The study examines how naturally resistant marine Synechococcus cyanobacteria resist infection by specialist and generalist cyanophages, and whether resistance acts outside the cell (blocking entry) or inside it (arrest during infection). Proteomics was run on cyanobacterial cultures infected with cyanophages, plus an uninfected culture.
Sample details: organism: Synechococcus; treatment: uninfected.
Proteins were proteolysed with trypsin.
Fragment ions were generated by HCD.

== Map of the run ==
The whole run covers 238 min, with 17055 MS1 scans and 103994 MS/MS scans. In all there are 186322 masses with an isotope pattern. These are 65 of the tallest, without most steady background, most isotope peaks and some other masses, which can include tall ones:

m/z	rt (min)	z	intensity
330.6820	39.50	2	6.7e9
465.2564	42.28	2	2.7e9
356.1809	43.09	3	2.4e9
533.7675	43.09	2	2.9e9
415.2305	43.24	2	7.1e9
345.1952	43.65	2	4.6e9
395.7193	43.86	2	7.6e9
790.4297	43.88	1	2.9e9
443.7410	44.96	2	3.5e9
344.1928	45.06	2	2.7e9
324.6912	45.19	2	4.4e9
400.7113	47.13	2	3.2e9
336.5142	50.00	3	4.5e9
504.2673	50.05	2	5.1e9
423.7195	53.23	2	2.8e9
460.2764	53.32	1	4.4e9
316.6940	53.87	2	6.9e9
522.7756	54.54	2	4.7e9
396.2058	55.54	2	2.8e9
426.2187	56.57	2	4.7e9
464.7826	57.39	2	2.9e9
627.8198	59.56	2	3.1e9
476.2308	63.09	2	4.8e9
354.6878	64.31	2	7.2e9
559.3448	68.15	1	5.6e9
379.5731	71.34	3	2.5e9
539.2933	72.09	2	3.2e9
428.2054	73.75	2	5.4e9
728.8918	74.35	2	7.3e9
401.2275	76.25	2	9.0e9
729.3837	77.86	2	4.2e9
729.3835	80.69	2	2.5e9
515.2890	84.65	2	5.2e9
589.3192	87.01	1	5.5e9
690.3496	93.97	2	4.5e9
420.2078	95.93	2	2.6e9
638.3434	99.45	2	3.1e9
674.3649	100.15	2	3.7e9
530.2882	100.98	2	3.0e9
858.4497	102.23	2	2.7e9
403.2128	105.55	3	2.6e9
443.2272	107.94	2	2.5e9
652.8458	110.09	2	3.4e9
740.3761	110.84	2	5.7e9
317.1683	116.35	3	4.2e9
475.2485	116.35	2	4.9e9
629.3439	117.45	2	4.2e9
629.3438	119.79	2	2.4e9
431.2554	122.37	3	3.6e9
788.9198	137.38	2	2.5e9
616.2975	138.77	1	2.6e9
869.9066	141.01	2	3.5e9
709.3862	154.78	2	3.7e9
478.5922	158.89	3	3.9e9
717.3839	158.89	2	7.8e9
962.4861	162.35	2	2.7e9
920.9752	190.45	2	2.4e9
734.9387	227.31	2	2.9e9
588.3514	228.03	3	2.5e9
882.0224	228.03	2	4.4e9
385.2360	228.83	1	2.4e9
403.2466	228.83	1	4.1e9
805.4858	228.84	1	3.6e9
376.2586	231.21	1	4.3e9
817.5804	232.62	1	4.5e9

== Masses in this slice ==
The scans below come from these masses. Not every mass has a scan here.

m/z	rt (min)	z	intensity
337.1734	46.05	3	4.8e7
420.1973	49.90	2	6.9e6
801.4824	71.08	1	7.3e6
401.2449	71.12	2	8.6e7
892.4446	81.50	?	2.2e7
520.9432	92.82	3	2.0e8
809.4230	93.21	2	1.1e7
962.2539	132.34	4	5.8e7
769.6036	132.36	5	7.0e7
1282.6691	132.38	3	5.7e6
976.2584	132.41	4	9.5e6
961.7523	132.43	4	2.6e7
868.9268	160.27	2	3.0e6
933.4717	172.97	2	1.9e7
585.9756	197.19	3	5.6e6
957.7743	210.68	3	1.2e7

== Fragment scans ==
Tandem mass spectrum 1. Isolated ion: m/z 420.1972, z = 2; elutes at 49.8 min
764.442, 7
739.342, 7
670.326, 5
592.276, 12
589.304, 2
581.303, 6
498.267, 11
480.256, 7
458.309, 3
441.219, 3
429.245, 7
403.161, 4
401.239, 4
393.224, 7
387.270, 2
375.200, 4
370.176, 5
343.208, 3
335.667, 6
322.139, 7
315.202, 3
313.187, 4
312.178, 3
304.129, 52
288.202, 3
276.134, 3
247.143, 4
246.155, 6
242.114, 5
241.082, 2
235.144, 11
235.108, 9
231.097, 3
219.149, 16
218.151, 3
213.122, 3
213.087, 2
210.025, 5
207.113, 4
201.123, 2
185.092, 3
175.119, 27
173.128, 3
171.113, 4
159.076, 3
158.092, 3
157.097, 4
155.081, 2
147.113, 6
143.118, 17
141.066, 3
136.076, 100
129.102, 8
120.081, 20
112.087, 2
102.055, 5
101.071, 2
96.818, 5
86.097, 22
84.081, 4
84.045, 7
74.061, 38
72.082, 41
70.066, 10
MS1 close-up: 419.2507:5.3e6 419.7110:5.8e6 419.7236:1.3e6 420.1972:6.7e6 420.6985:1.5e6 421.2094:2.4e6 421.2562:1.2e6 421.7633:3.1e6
Sequences that fit:
* EETSFAR: highly likely
Peak annotations: {"74.061": "immonium T", "175.119": "y(1)", "120.081": "immonium F", "393.224": "y(3)", "480.256": "y(4)", "84.045": "immonium E-H2O", "246.155": "y(2)", "581.303": "y(5)", "102.055": "a(1)", "158.092": "y(1)-NH3", "231.097": "a(2)", "112.087": "immonium R-NH3", "241.082": "b(2)-H2O"}

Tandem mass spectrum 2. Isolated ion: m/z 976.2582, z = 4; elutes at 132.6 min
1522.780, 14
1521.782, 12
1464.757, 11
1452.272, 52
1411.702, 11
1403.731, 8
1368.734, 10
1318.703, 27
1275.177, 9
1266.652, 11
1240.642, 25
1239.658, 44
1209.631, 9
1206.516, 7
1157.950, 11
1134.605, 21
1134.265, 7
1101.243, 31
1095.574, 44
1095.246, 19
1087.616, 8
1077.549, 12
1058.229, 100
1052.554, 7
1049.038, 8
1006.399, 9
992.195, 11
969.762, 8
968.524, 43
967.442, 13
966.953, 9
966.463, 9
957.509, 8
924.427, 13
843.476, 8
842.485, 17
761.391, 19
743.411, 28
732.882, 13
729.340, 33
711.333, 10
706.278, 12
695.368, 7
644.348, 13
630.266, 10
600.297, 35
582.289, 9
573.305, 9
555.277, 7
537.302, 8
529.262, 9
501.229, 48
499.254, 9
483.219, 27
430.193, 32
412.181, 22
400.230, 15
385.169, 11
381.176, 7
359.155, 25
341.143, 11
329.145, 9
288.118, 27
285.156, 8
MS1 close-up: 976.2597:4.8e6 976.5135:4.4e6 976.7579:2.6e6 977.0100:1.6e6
Sequences that fit:
* TDAAAAVEPTAPAVSAPVK(cm)PTVSFTPASPSSSSHVKPQR: less likely
Peak annotations: {"501.229": "b(6)", "1095.574": "b(23)++", "600.297": "b(7)", "729.340": "b(8)", "430.193": "b(5)", "483.219": "b(6)-H2O", "288.118": "b(3)", "359.155": "b(4)", "412.181": "b(5)-H2O", "400.230": "y(3)", "732.882": "y(14)++", "1464.757": "y(14)", "1266.652": "y(24)-H2O++", "341.143": "b(4)-H2O", "711.333": "b(8)-H2O", "1209.631": "y(11)", "582.289": "b(7)-H2O", "329.145": "internal-DAAA", "285.156": "internal-AAAA", "1049.038": "y(20)++", "537.302": "internal-PTAPAV"}

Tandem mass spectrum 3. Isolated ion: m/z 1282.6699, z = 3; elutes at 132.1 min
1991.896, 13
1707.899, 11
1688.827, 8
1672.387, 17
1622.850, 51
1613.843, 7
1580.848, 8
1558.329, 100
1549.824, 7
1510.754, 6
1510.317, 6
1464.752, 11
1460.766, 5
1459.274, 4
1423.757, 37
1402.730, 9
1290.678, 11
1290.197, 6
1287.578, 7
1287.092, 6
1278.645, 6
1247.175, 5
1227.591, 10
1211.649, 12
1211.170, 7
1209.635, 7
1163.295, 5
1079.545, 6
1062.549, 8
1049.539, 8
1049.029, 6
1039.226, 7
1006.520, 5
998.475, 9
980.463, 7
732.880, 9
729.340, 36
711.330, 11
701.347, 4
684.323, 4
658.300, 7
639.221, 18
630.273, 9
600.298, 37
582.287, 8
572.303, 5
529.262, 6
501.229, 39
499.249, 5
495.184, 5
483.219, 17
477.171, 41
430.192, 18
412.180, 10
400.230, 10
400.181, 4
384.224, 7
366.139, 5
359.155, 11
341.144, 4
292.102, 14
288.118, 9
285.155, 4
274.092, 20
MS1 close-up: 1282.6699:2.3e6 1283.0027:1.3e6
Sequences that fit:
* TDAAAAVEPTAPAVSAPVKPTVSFTPASPSSSSHVKPQR isolated at M+2: highly likely
Peak annotations: {"1558.329": "y(31)++", "1622.850": "y(32)++", "501.229": "b(6)", "1423.757": "y(28)++", "600.298": "b(7)", "729.340": "b(8)", "430.192": "b(5)", "483.219": "b(6)-H2O", "1672.387": "y(33)++", "1707.899": "y(34)++", "1464.752": "y(14)", "711.330": "b(8)-H2O", "359.155": "b(4)", "412.180": "b(5)-H2O", "400.230": "y(3)", "288.118": "b(3)", "732.880": "y(14)++", "998.475": "b(11)", "1049.539": "y(20)++ iso1", "582.287": "b(7)-H2O", "1209.635": "y(11)", "980.463": "b(11)-H2O", "1613.843": "y(32)-H2O++", "1549.824": "y(31)-NH3++", "1278.645": "y(12)-H2O", "1049.029": "y(20)++", "572.303": "a(7)", "1459.274": "y(29)++", "341.144": "b(4)-H2O", "285.155": "internal-AAAA", "701.347": "a(8)"}

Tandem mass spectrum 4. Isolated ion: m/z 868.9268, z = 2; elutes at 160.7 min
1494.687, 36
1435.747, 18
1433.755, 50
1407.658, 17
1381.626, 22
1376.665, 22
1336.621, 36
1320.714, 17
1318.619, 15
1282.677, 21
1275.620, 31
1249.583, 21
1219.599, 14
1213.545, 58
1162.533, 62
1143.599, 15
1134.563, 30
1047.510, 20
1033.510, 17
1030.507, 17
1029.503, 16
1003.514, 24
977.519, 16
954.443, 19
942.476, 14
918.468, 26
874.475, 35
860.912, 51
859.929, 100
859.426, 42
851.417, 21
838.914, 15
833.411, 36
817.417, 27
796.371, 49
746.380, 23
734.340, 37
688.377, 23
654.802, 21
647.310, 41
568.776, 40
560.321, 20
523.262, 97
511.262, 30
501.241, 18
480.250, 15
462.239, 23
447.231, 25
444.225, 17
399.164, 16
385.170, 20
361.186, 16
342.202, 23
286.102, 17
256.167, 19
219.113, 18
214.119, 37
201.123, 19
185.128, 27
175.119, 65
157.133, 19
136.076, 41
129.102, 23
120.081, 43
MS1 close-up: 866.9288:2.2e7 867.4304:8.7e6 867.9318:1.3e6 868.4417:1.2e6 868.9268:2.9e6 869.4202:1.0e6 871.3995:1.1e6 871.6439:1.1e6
Sequences that fit:
* VNFTIDETAVAEGGSAR: almost certain
Peak annotations: {"859.929": "precursor-H2O++", "175.119": "y(1)", "1162.533": "y(12)", "120.081": "immonium F", "647.310": "y(7)", "214.119": "b(2)", "1275.620": "y(13)", "817.417": "y(9)", "918.468": "y(10)", "447.231": "y(5)", "746.380": "y(8)", "462.239": "b(4)", "1376.665": "y(14)", "1047.510": "y(11)", "1030.507": "y(11)-H2O iso1", "444.225": "b(4)-H2O", "361.186": "b(3)", "1029.503": "y(11)-H2O"}
Probably mixed in: FPSASDMESVQGSIQR (2+, m/z 869.90): y(6) 688.377, y(8) 874.475, y(9) 1003.514, y(10) 1134.563, y(11) 1249.583, y(12) 1336.621, y(13) 1407.658, y(14) 1494.687

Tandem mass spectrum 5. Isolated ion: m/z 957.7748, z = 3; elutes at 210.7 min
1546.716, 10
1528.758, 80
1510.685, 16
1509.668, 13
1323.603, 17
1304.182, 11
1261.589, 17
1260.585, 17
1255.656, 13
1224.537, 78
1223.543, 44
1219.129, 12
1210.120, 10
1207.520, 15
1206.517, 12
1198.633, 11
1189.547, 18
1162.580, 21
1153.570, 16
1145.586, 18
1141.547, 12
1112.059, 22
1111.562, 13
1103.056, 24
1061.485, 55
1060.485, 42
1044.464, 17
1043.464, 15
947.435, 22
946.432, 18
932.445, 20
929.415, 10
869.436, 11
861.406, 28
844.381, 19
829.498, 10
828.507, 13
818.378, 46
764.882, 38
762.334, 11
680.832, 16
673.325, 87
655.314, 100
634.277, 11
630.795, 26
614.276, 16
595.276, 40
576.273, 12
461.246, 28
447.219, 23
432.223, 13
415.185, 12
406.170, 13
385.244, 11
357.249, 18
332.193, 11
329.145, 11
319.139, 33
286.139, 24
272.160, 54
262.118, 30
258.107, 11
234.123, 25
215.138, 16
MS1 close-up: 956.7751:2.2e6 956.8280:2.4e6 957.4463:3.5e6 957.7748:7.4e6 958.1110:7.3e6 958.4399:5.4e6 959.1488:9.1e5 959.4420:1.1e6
Sequences that fit: not identified

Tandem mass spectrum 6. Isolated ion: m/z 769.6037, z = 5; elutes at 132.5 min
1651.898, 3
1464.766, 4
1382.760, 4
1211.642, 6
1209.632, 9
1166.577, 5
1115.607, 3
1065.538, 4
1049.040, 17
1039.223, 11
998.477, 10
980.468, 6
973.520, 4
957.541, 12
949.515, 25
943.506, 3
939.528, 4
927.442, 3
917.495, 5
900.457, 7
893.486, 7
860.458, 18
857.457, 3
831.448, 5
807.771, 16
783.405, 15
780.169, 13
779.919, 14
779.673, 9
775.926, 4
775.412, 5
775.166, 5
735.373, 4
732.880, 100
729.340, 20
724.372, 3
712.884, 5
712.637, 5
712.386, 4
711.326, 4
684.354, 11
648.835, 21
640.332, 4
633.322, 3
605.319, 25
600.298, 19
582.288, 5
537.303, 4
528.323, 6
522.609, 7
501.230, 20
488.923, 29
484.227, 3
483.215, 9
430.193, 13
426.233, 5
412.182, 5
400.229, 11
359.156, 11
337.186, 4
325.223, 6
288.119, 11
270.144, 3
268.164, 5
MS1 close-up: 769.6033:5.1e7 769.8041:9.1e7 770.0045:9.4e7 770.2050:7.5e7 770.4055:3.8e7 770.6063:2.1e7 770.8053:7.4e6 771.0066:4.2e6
Sequences that fit:
* TDAAAAVEPTAPAVSAPVKPTVSFTPASPSSSSHVKPQR: almost certain
Peak annotations: {"732.880": "y(14)++", "488.923": "y(14)+++", "605.319": "y(11)++", "949.515": "y(28)+++", "648.835": "y(12)++", "501.230": "b(6)", "729.340": "b(8)", "600.298": "b(7)", "860.458": "y(25)+++", "1049.040": "y(20)++", "807.771": "y(23)+++", "783.405": "y(15)++", "430.193": "b(5)", "400.229": "y(3)", "1039.223": "y(31)+++", "288.119": "b(3)", "359.156": "b(4)", "684.354": "y(13)++", "998.477": "b(11)", "483.215": "b(6)-H2O", "1209.632": "y(11)", "522.609": "y(15)+++", "900.457": "y(17)++", "893.486": "y(26)+++", "528.323": "y(4)", "980.468": "b(11)-H2O", "325.223": "internal-PVK", "412.182": "b(5)-H2O", "775.412": "y(22)+++", "831.448": "y(24)+++", "426.233": "internal-PAVSA", "268.164": "internal-PAV", "1166.577": "b(13)", "582.288": "b(7)-H2O", "973.520": "b(21)++", "711.326": "b(8)-H2O", "1464.766": "y(14)", "537.303": "internal-PTAPAV", "724.372": "y(14)-NH3++", "633.322": "internal-PTVSFT", "270.144": "internal-PTA", "927.442": "b(10)"}

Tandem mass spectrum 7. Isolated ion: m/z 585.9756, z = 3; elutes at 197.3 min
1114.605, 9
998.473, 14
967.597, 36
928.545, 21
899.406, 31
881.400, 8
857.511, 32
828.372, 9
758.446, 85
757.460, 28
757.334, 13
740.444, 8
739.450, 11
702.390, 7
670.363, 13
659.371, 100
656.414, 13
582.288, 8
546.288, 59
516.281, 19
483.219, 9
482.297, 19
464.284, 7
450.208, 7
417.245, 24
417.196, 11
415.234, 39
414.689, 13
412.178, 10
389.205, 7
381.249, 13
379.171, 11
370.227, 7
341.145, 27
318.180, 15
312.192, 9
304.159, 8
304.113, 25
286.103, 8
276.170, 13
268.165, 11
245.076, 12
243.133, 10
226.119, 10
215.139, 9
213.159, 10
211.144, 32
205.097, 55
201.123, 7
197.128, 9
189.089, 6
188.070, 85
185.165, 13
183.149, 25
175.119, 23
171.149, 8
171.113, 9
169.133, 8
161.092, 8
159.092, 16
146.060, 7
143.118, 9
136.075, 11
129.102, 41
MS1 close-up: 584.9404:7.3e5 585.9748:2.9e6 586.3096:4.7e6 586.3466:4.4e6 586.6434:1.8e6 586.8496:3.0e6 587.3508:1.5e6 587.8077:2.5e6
Sequences that fit:
* TSDLPQDAAVVLELER: almost certain
Peak annotations: {"659.371": "y(5)", "758.446": "y(6)", "546.288": "y(4)", "211.144": "internal-LP", "857.511": "y(7)", "899.406": "b(9)", "341.145": "internal-PQD", "304.113": "b(3)", "183.149": "internal-LP-CO", "417.245": "y(3)", "175.119": "y(1)", "928.545": "y(8)", "998.473": "b(10)", "757.334": "b(7)", "670.363": "y(12)++", "185.165": "internal-VL-CO", "417.196": "b(4)", "226.119": "internal-PQ", "213.159": "internal-VL", "243.133": "internal-LE", "412.178": "internal-PQDA", "171.113": "internal-AV", "483.219": "internal-PQDAA", "143.118": "internal-AV-CO", "215.139": "internal-LE-CO", "1114.605": "y(10)", "828.372": "b(8)", "286.103": "b(3)-H2O", "161.092": "a(2)", "881.400": "b(9)-H2O", "582.288": "internal-PQDAAV", "304.159": "y(2)", "389.205": "a(4)", "189.089": "b(2)"}

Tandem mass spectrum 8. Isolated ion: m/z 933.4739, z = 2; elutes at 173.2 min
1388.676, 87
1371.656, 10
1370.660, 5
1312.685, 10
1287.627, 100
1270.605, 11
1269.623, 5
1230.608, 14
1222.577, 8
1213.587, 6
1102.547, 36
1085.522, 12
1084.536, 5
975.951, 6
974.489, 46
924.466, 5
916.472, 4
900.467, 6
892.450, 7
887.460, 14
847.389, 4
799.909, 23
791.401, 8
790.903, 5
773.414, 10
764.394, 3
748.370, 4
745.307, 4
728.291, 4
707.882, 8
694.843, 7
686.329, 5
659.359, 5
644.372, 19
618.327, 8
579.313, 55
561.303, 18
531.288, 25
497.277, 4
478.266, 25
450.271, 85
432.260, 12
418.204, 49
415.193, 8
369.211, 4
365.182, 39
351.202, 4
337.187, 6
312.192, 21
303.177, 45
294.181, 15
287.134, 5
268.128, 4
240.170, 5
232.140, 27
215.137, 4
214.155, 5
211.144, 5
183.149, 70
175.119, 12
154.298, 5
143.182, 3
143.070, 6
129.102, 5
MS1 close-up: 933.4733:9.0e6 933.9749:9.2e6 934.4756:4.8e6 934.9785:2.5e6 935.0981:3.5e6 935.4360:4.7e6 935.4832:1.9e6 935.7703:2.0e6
Sequences that fit:
* LN(-nh3)GPITGQQSNELLDAGR: more likely than not
Peak annotations: {"1287.627": "y(12)", "1388.676": "y(13)", "450.271": "a(5)", "183.149": "internal-PI-CO", "579.313": "b(6)", "418.204": "y(4)", "974.489": "y(9)", "303.177": "y(3)", "365.182": "b(4)", "1102.547": "y(10)", "232.140": "y(2)", "531.288": "y(5)", "478.266": "b(5)", "799.909": "y(15)++", "312.192": "internal-PIT", "644.372": "y(6)", "561.303": "b(6)-H2O", "294.181": "internal-PIT-H2O", "1230.608": "y(11)", "887.460": "y(8)", "1085.522": "y(10)-NH3", "175.119": "y(1)", "1270.605": "y(12)-NH3", "1371.656": "y(13)-NH3", "773.414": "y(7)", "1222.577": "b(12)", "415.193": "internal-TGQQ", "791.401": "y(15)-NH3++", "618.327": "b(7)-H2O", "694.843": "y(13)++", "892.450": "b(9)", "337.187": "a(4)", "1213.587": "y(11)-NH3", "924.466": "precursor-H2O++", "790.903": "y(15)-H2O++", "211.144": "internal-PI", "1084.536": "y(10)-H2O", "686.329": "y(13)-NH3++", "287.134": "internal-TGQ", "1269.623": "y(12)-H2O", "1370.660": "y(13)-H2O", "215.137": "internal-IT", "268.128": "b(3)", "369.211": "internal-GPIT", "764.394": "b(8)"}

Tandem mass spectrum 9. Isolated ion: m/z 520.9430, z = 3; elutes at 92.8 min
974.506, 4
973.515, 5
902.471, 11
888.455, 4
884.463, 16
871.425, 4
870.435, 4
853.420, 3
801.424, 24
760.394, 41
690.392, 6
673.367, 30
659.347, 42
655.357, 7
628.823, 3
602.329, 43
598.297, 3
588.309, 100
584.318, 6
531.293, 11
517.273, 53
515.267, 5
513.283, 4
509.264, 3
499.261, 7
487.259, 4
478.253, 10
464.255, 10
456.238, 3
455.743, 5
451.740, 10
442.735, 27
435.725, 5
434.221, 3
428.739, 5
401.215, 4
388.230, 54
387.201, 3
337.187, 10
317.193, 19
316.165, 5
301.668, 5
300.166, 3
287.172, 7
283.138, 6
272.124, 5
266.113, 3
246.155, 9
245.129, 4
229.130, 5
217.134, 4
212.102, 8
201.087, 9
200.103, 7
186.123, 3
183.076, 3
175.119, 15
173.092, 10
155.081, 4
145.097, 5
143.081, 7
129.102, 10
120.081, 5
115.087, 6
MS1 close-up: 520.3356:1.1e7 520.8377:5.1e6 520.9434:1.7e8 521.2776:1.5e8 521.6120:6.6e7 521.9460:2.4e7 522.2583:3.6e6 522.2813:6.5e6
Sequences that fit:
* KGTPFAAQTAAEAAAR: almost certain
Peak annotations: {"588.309": "y(6)", "388.230": "y(4)", "517.273": "y(5)", "602.329": "b(6)", "659.347": "y(7)", "760.394": "y(8)", "673.367": "b(7)", "442.735": "b(9)-H2O++", "801.424": "b(8)", "317.193": "y(3)", "884.463": "b(9)-H2O", "175.119": "y(1)", "902.471": "b(9)", "531.293": "b(5)", "478.253": "b(10)-H2O++", "337.187": "b(7)++", "173.092": "internal-TA", "451.740": "b(9)++", "246.155": "y(2)", "201.087": "internal-AE", "287.172": "b(3)", "200.103": "internal-AQ", "143.081": "internal-AA", "655.357": "b(7)-H2O", "499.261": "y(5)-H2O", "584.318": "b(6)-H2O", "115.087": "internal-AA-CO", "301.668": "b(6)++", "145.097": "internal-TA-CO", "316.165": "internal-PFA", "973.515": "b(10)", "435.725": "y(9)-H2O++", "515.267": "precursor-NH3+++", "272.124": "internal-AAE", "120.081": "immonium F", "229.130": "y(2)-NH3", "245.129": "internal-PF", "513.283": "b(5)-H2O", "871.425": "y(9)-NH3", "155.081": "internal-TA-H2O", "888.455": "y(9)", "870.435": "y(9)-H2O", "401.215": "b(8)++", "217.134": "internal-PF-CO", "487.259": "b(10)++", "387.201": "internal-PFAA", "300.166": "y(3)-NH3", "186.123": "b(2)", "628.823": "y(13)-H2O++", "183.076": "internal-AE-H2O"}

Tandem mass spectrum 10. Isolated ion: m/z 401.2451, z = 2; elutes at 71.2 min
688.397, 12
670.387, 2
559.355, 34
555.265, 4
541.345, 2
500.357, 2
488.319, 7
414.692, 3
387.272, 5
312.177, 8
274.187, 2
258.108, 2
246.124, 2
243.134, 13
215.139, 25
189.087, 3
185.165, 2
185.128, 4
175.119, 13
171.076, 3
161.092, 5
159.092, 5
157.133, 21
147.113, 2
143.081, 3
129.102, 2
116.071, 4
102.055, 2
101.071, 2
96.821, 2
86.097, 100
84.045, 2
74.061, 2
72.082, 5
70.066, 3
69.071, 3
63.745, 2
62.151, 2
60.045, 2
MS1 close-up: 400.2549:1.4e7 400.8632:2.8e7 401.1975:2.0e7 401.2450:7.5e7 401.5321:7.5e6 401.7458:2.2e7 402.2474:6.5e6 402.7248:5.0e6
Sequences that fit:
* IEATLVR: almost certain
Peak annotations: {"86.097": "immonium L/I", "559.355": "y(5)", "215.139": "a(2)", "175.119": "y(1)", "243.134": "b(2)", "688.397": "y(6)", "488.319": "y(4)", "72.082": "immonium V", "387.272": "y(3)", "102.055": "immonium E", "670.387": "y(6)-H2O", "74.061": "immonium T", "84.045": "immonium E-H2O", "274.187": "y(2)", "541.345": "y(5)-H2O"}

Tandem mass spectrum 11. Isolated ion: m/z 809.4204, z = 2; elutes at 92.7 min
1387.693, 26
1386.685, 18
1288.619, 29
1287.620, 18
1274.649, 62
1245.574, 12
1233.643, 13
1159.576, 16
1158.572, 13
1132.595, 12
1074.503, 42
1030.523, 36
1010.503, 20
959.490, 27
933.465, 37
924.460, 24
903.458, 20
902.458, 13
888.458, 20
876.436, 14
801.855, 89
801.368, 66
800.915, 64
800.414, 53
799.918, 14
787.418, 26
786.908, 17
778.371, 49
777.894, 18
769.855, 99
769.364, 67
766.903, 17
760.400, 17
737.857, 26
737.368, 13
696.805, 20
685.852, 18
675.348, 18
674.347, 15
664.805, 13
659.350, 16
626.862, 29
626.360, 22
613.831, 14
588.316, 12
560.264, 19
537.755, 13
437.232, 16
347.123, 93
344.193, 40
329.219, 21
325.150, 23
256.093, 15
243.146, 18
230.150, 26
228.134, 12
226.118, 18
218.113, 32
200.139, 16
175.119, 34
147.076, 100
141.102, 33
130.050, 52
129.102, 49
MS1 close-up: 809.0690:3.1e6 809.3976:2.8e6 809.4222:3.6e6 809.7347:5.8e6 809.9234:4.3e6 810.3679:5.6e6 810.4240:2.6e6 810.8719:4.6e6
Sequences that fit: no reliable match

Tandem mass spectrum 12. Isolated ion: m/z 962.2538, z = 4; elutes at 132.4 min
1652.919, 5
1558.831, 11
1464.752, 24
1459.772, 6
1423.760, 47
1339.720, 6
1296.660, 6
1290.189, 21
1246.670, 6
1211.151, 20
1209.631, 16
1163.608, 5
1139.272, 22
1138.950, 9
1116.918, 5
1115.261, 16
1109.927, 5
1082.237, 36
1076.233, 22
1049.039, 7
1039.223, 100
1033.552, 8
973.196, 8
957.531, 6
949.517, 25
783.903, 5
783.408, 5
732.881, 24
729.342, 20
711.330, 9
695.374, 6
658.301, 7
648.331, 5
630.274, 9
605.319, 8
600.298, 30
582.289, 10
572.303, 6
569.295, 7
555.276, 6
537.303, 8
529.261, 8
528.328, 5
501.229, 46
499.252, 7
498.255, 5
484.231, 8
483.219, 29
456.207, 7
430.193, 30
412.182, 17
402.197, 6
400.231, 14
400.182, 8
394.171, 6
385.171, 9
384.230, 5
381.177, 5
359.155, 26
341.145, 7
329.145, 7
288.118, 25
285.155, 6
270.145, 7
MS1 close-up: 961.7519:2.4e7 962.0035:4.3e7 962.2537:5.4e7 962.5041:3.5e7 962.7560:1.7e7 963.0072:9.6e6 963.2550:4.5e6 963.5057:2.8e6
Sequences that fit:
* TDAAAAVEPTAPAVSAPVKPTVSFTPASPSSSSHVKPQR isolated at M+2: almost certain
Peak annotations: {"1039.223": "y(31)+++", "1423.760": "y(28)++", "501.229": "b(6)", "1082.237": "y(32)+++", "430.193": "b(5)", "600.298": "b(7)", "483.219": "b(6)-H2O", "359.155": "b(4)", "288.118": "b(3)", "949.517": "y(28)+++", "732.881": "y(14)++", "1464.752": "y(14)", "1290.189": "y(25)++", "729.342": "b(8)", "1211.151": "y(23)++", "412.182": "b(5)-H2O", "1209.631": "y(11)", "1115.261": "y(33)+++", "400.231": "y(3)", "582.289": "b(7)-H2O", "1138.950": "y(34)+++", "711.330": "b(8)-H2O", "537.303": "internal-PTAPAV", "605.319": "y(11)++", "973.196": "y(29)+++", "1049.039": "y(20)++", "329.145": "internal-DAAA", "270.145": "internal-PTA", "341.145": "b(4)-H2O", "285.155": "internal-AAAA", "1339.720": "y(26)++", "572.303": "a(7)", "402.197": "a(5)", "1246.670": "y(24)++", "1296.660": "y(12)", "528.328": "y(4)", "783.903": "y(15)++ iso1", "783.408": "y(15)++"}

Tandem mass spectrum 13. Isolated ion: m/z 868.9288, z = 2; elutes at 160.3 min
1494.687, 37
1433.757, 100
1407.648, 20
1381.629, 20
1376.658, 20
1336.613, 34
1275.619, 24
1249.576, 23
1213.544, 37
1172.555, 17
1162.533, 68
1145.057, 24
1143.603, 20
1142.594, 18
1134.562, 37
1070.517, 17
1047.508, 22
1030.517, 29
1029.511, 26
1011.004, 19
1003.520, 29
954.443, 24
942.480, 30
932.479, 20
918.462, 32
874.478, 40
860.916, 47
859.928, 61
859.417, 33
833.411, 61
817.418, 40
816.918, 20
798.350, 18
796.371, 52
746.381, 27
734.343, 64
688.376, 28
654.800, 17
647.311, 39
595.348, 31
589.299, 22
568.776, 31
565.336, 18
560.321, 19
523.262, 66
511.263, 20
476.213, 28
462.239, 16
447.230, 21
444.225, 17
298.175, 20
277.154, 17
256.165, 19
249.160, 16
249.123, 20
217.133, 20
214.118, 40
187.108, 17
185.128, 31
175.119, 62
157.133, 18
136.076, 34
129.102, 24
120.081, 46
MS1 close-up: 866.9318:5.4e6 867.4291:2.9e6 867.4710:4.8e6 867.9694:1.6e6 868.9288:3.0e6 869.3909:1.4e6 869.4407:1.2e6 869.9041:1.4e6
Same precursor as scan 4 and at about the same time. The peaks in common include scan 4's y(7), y(8), y(9), y(10), y(11), y(12), y(13) and y(14).
Sequences that fit:
* VNFTIDETAVAEGGSAR: almost certain
Peak annotations: {"1162.533": "y(12)", "175.119": "y(1)", "859.928": "precursor-H2O++", "120.081": "immonium F", "214.118": "b(2)", "817.418": "y(9)", "647.311": "y(7)", "918.462": "y(10)", "746.381": "y(8)", "1275.619": "y(13)", "1047.508": "y(11)", "447.230": "y(5)", "1376.658": "y(14)", "444.225": "b(4)-H2O", "462.239": "b(4)"}
Probably mixed in: FPSASDMESVQGSIQR (2+, m/z 869.90): y(6) 688.376, y(8) 874.478, y(9) 1003.520, y(10) 1134.562, y(12) 1336.613, y(13) 1407.648, y(14) 1494.687

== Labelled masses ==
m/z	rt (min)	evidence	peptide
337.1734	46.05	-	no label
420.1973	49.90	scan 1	EETSFAR
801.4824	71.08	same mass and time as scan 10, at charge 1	IEATLVR
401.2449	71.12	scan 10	IEATLVR
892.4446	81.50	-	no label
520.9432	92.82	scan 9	KGTPFAAQTAAEAAAR
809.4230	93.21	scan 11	no label
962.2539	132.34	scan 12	TDAAAAVEPTAPAVSAPVKPTVSFTPASPSSSSHVKPQR isolated at M+2
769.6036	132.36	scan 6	TDAAAAVEPTAPAVSAPVKPTVSFTPASPSSSSHVKPQR
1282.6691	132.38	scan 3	TDAAAAVEPTAPAVSAPVKPTVSFTPASPSSSSHVKPQR isolated at M+2
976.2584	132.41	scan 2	TDAAAAVEPTAPAVSAPVK(cm)PTVSFTPASPSSSSHVKPQR (only a guess)
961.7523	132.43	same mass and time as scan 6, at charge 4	TDAAAAVEPTAPAVSAPVKPTVSFTPASPSSSSHVKPQR
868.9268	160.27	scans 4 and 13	VNFTIDETAVAEGGSAR
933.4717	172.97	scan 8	LN(-nh3)GPITGQQSNELLDAGR (uncertain)
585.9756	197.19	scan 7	TSDLPQDAAVVLELER
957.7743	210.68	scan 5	no label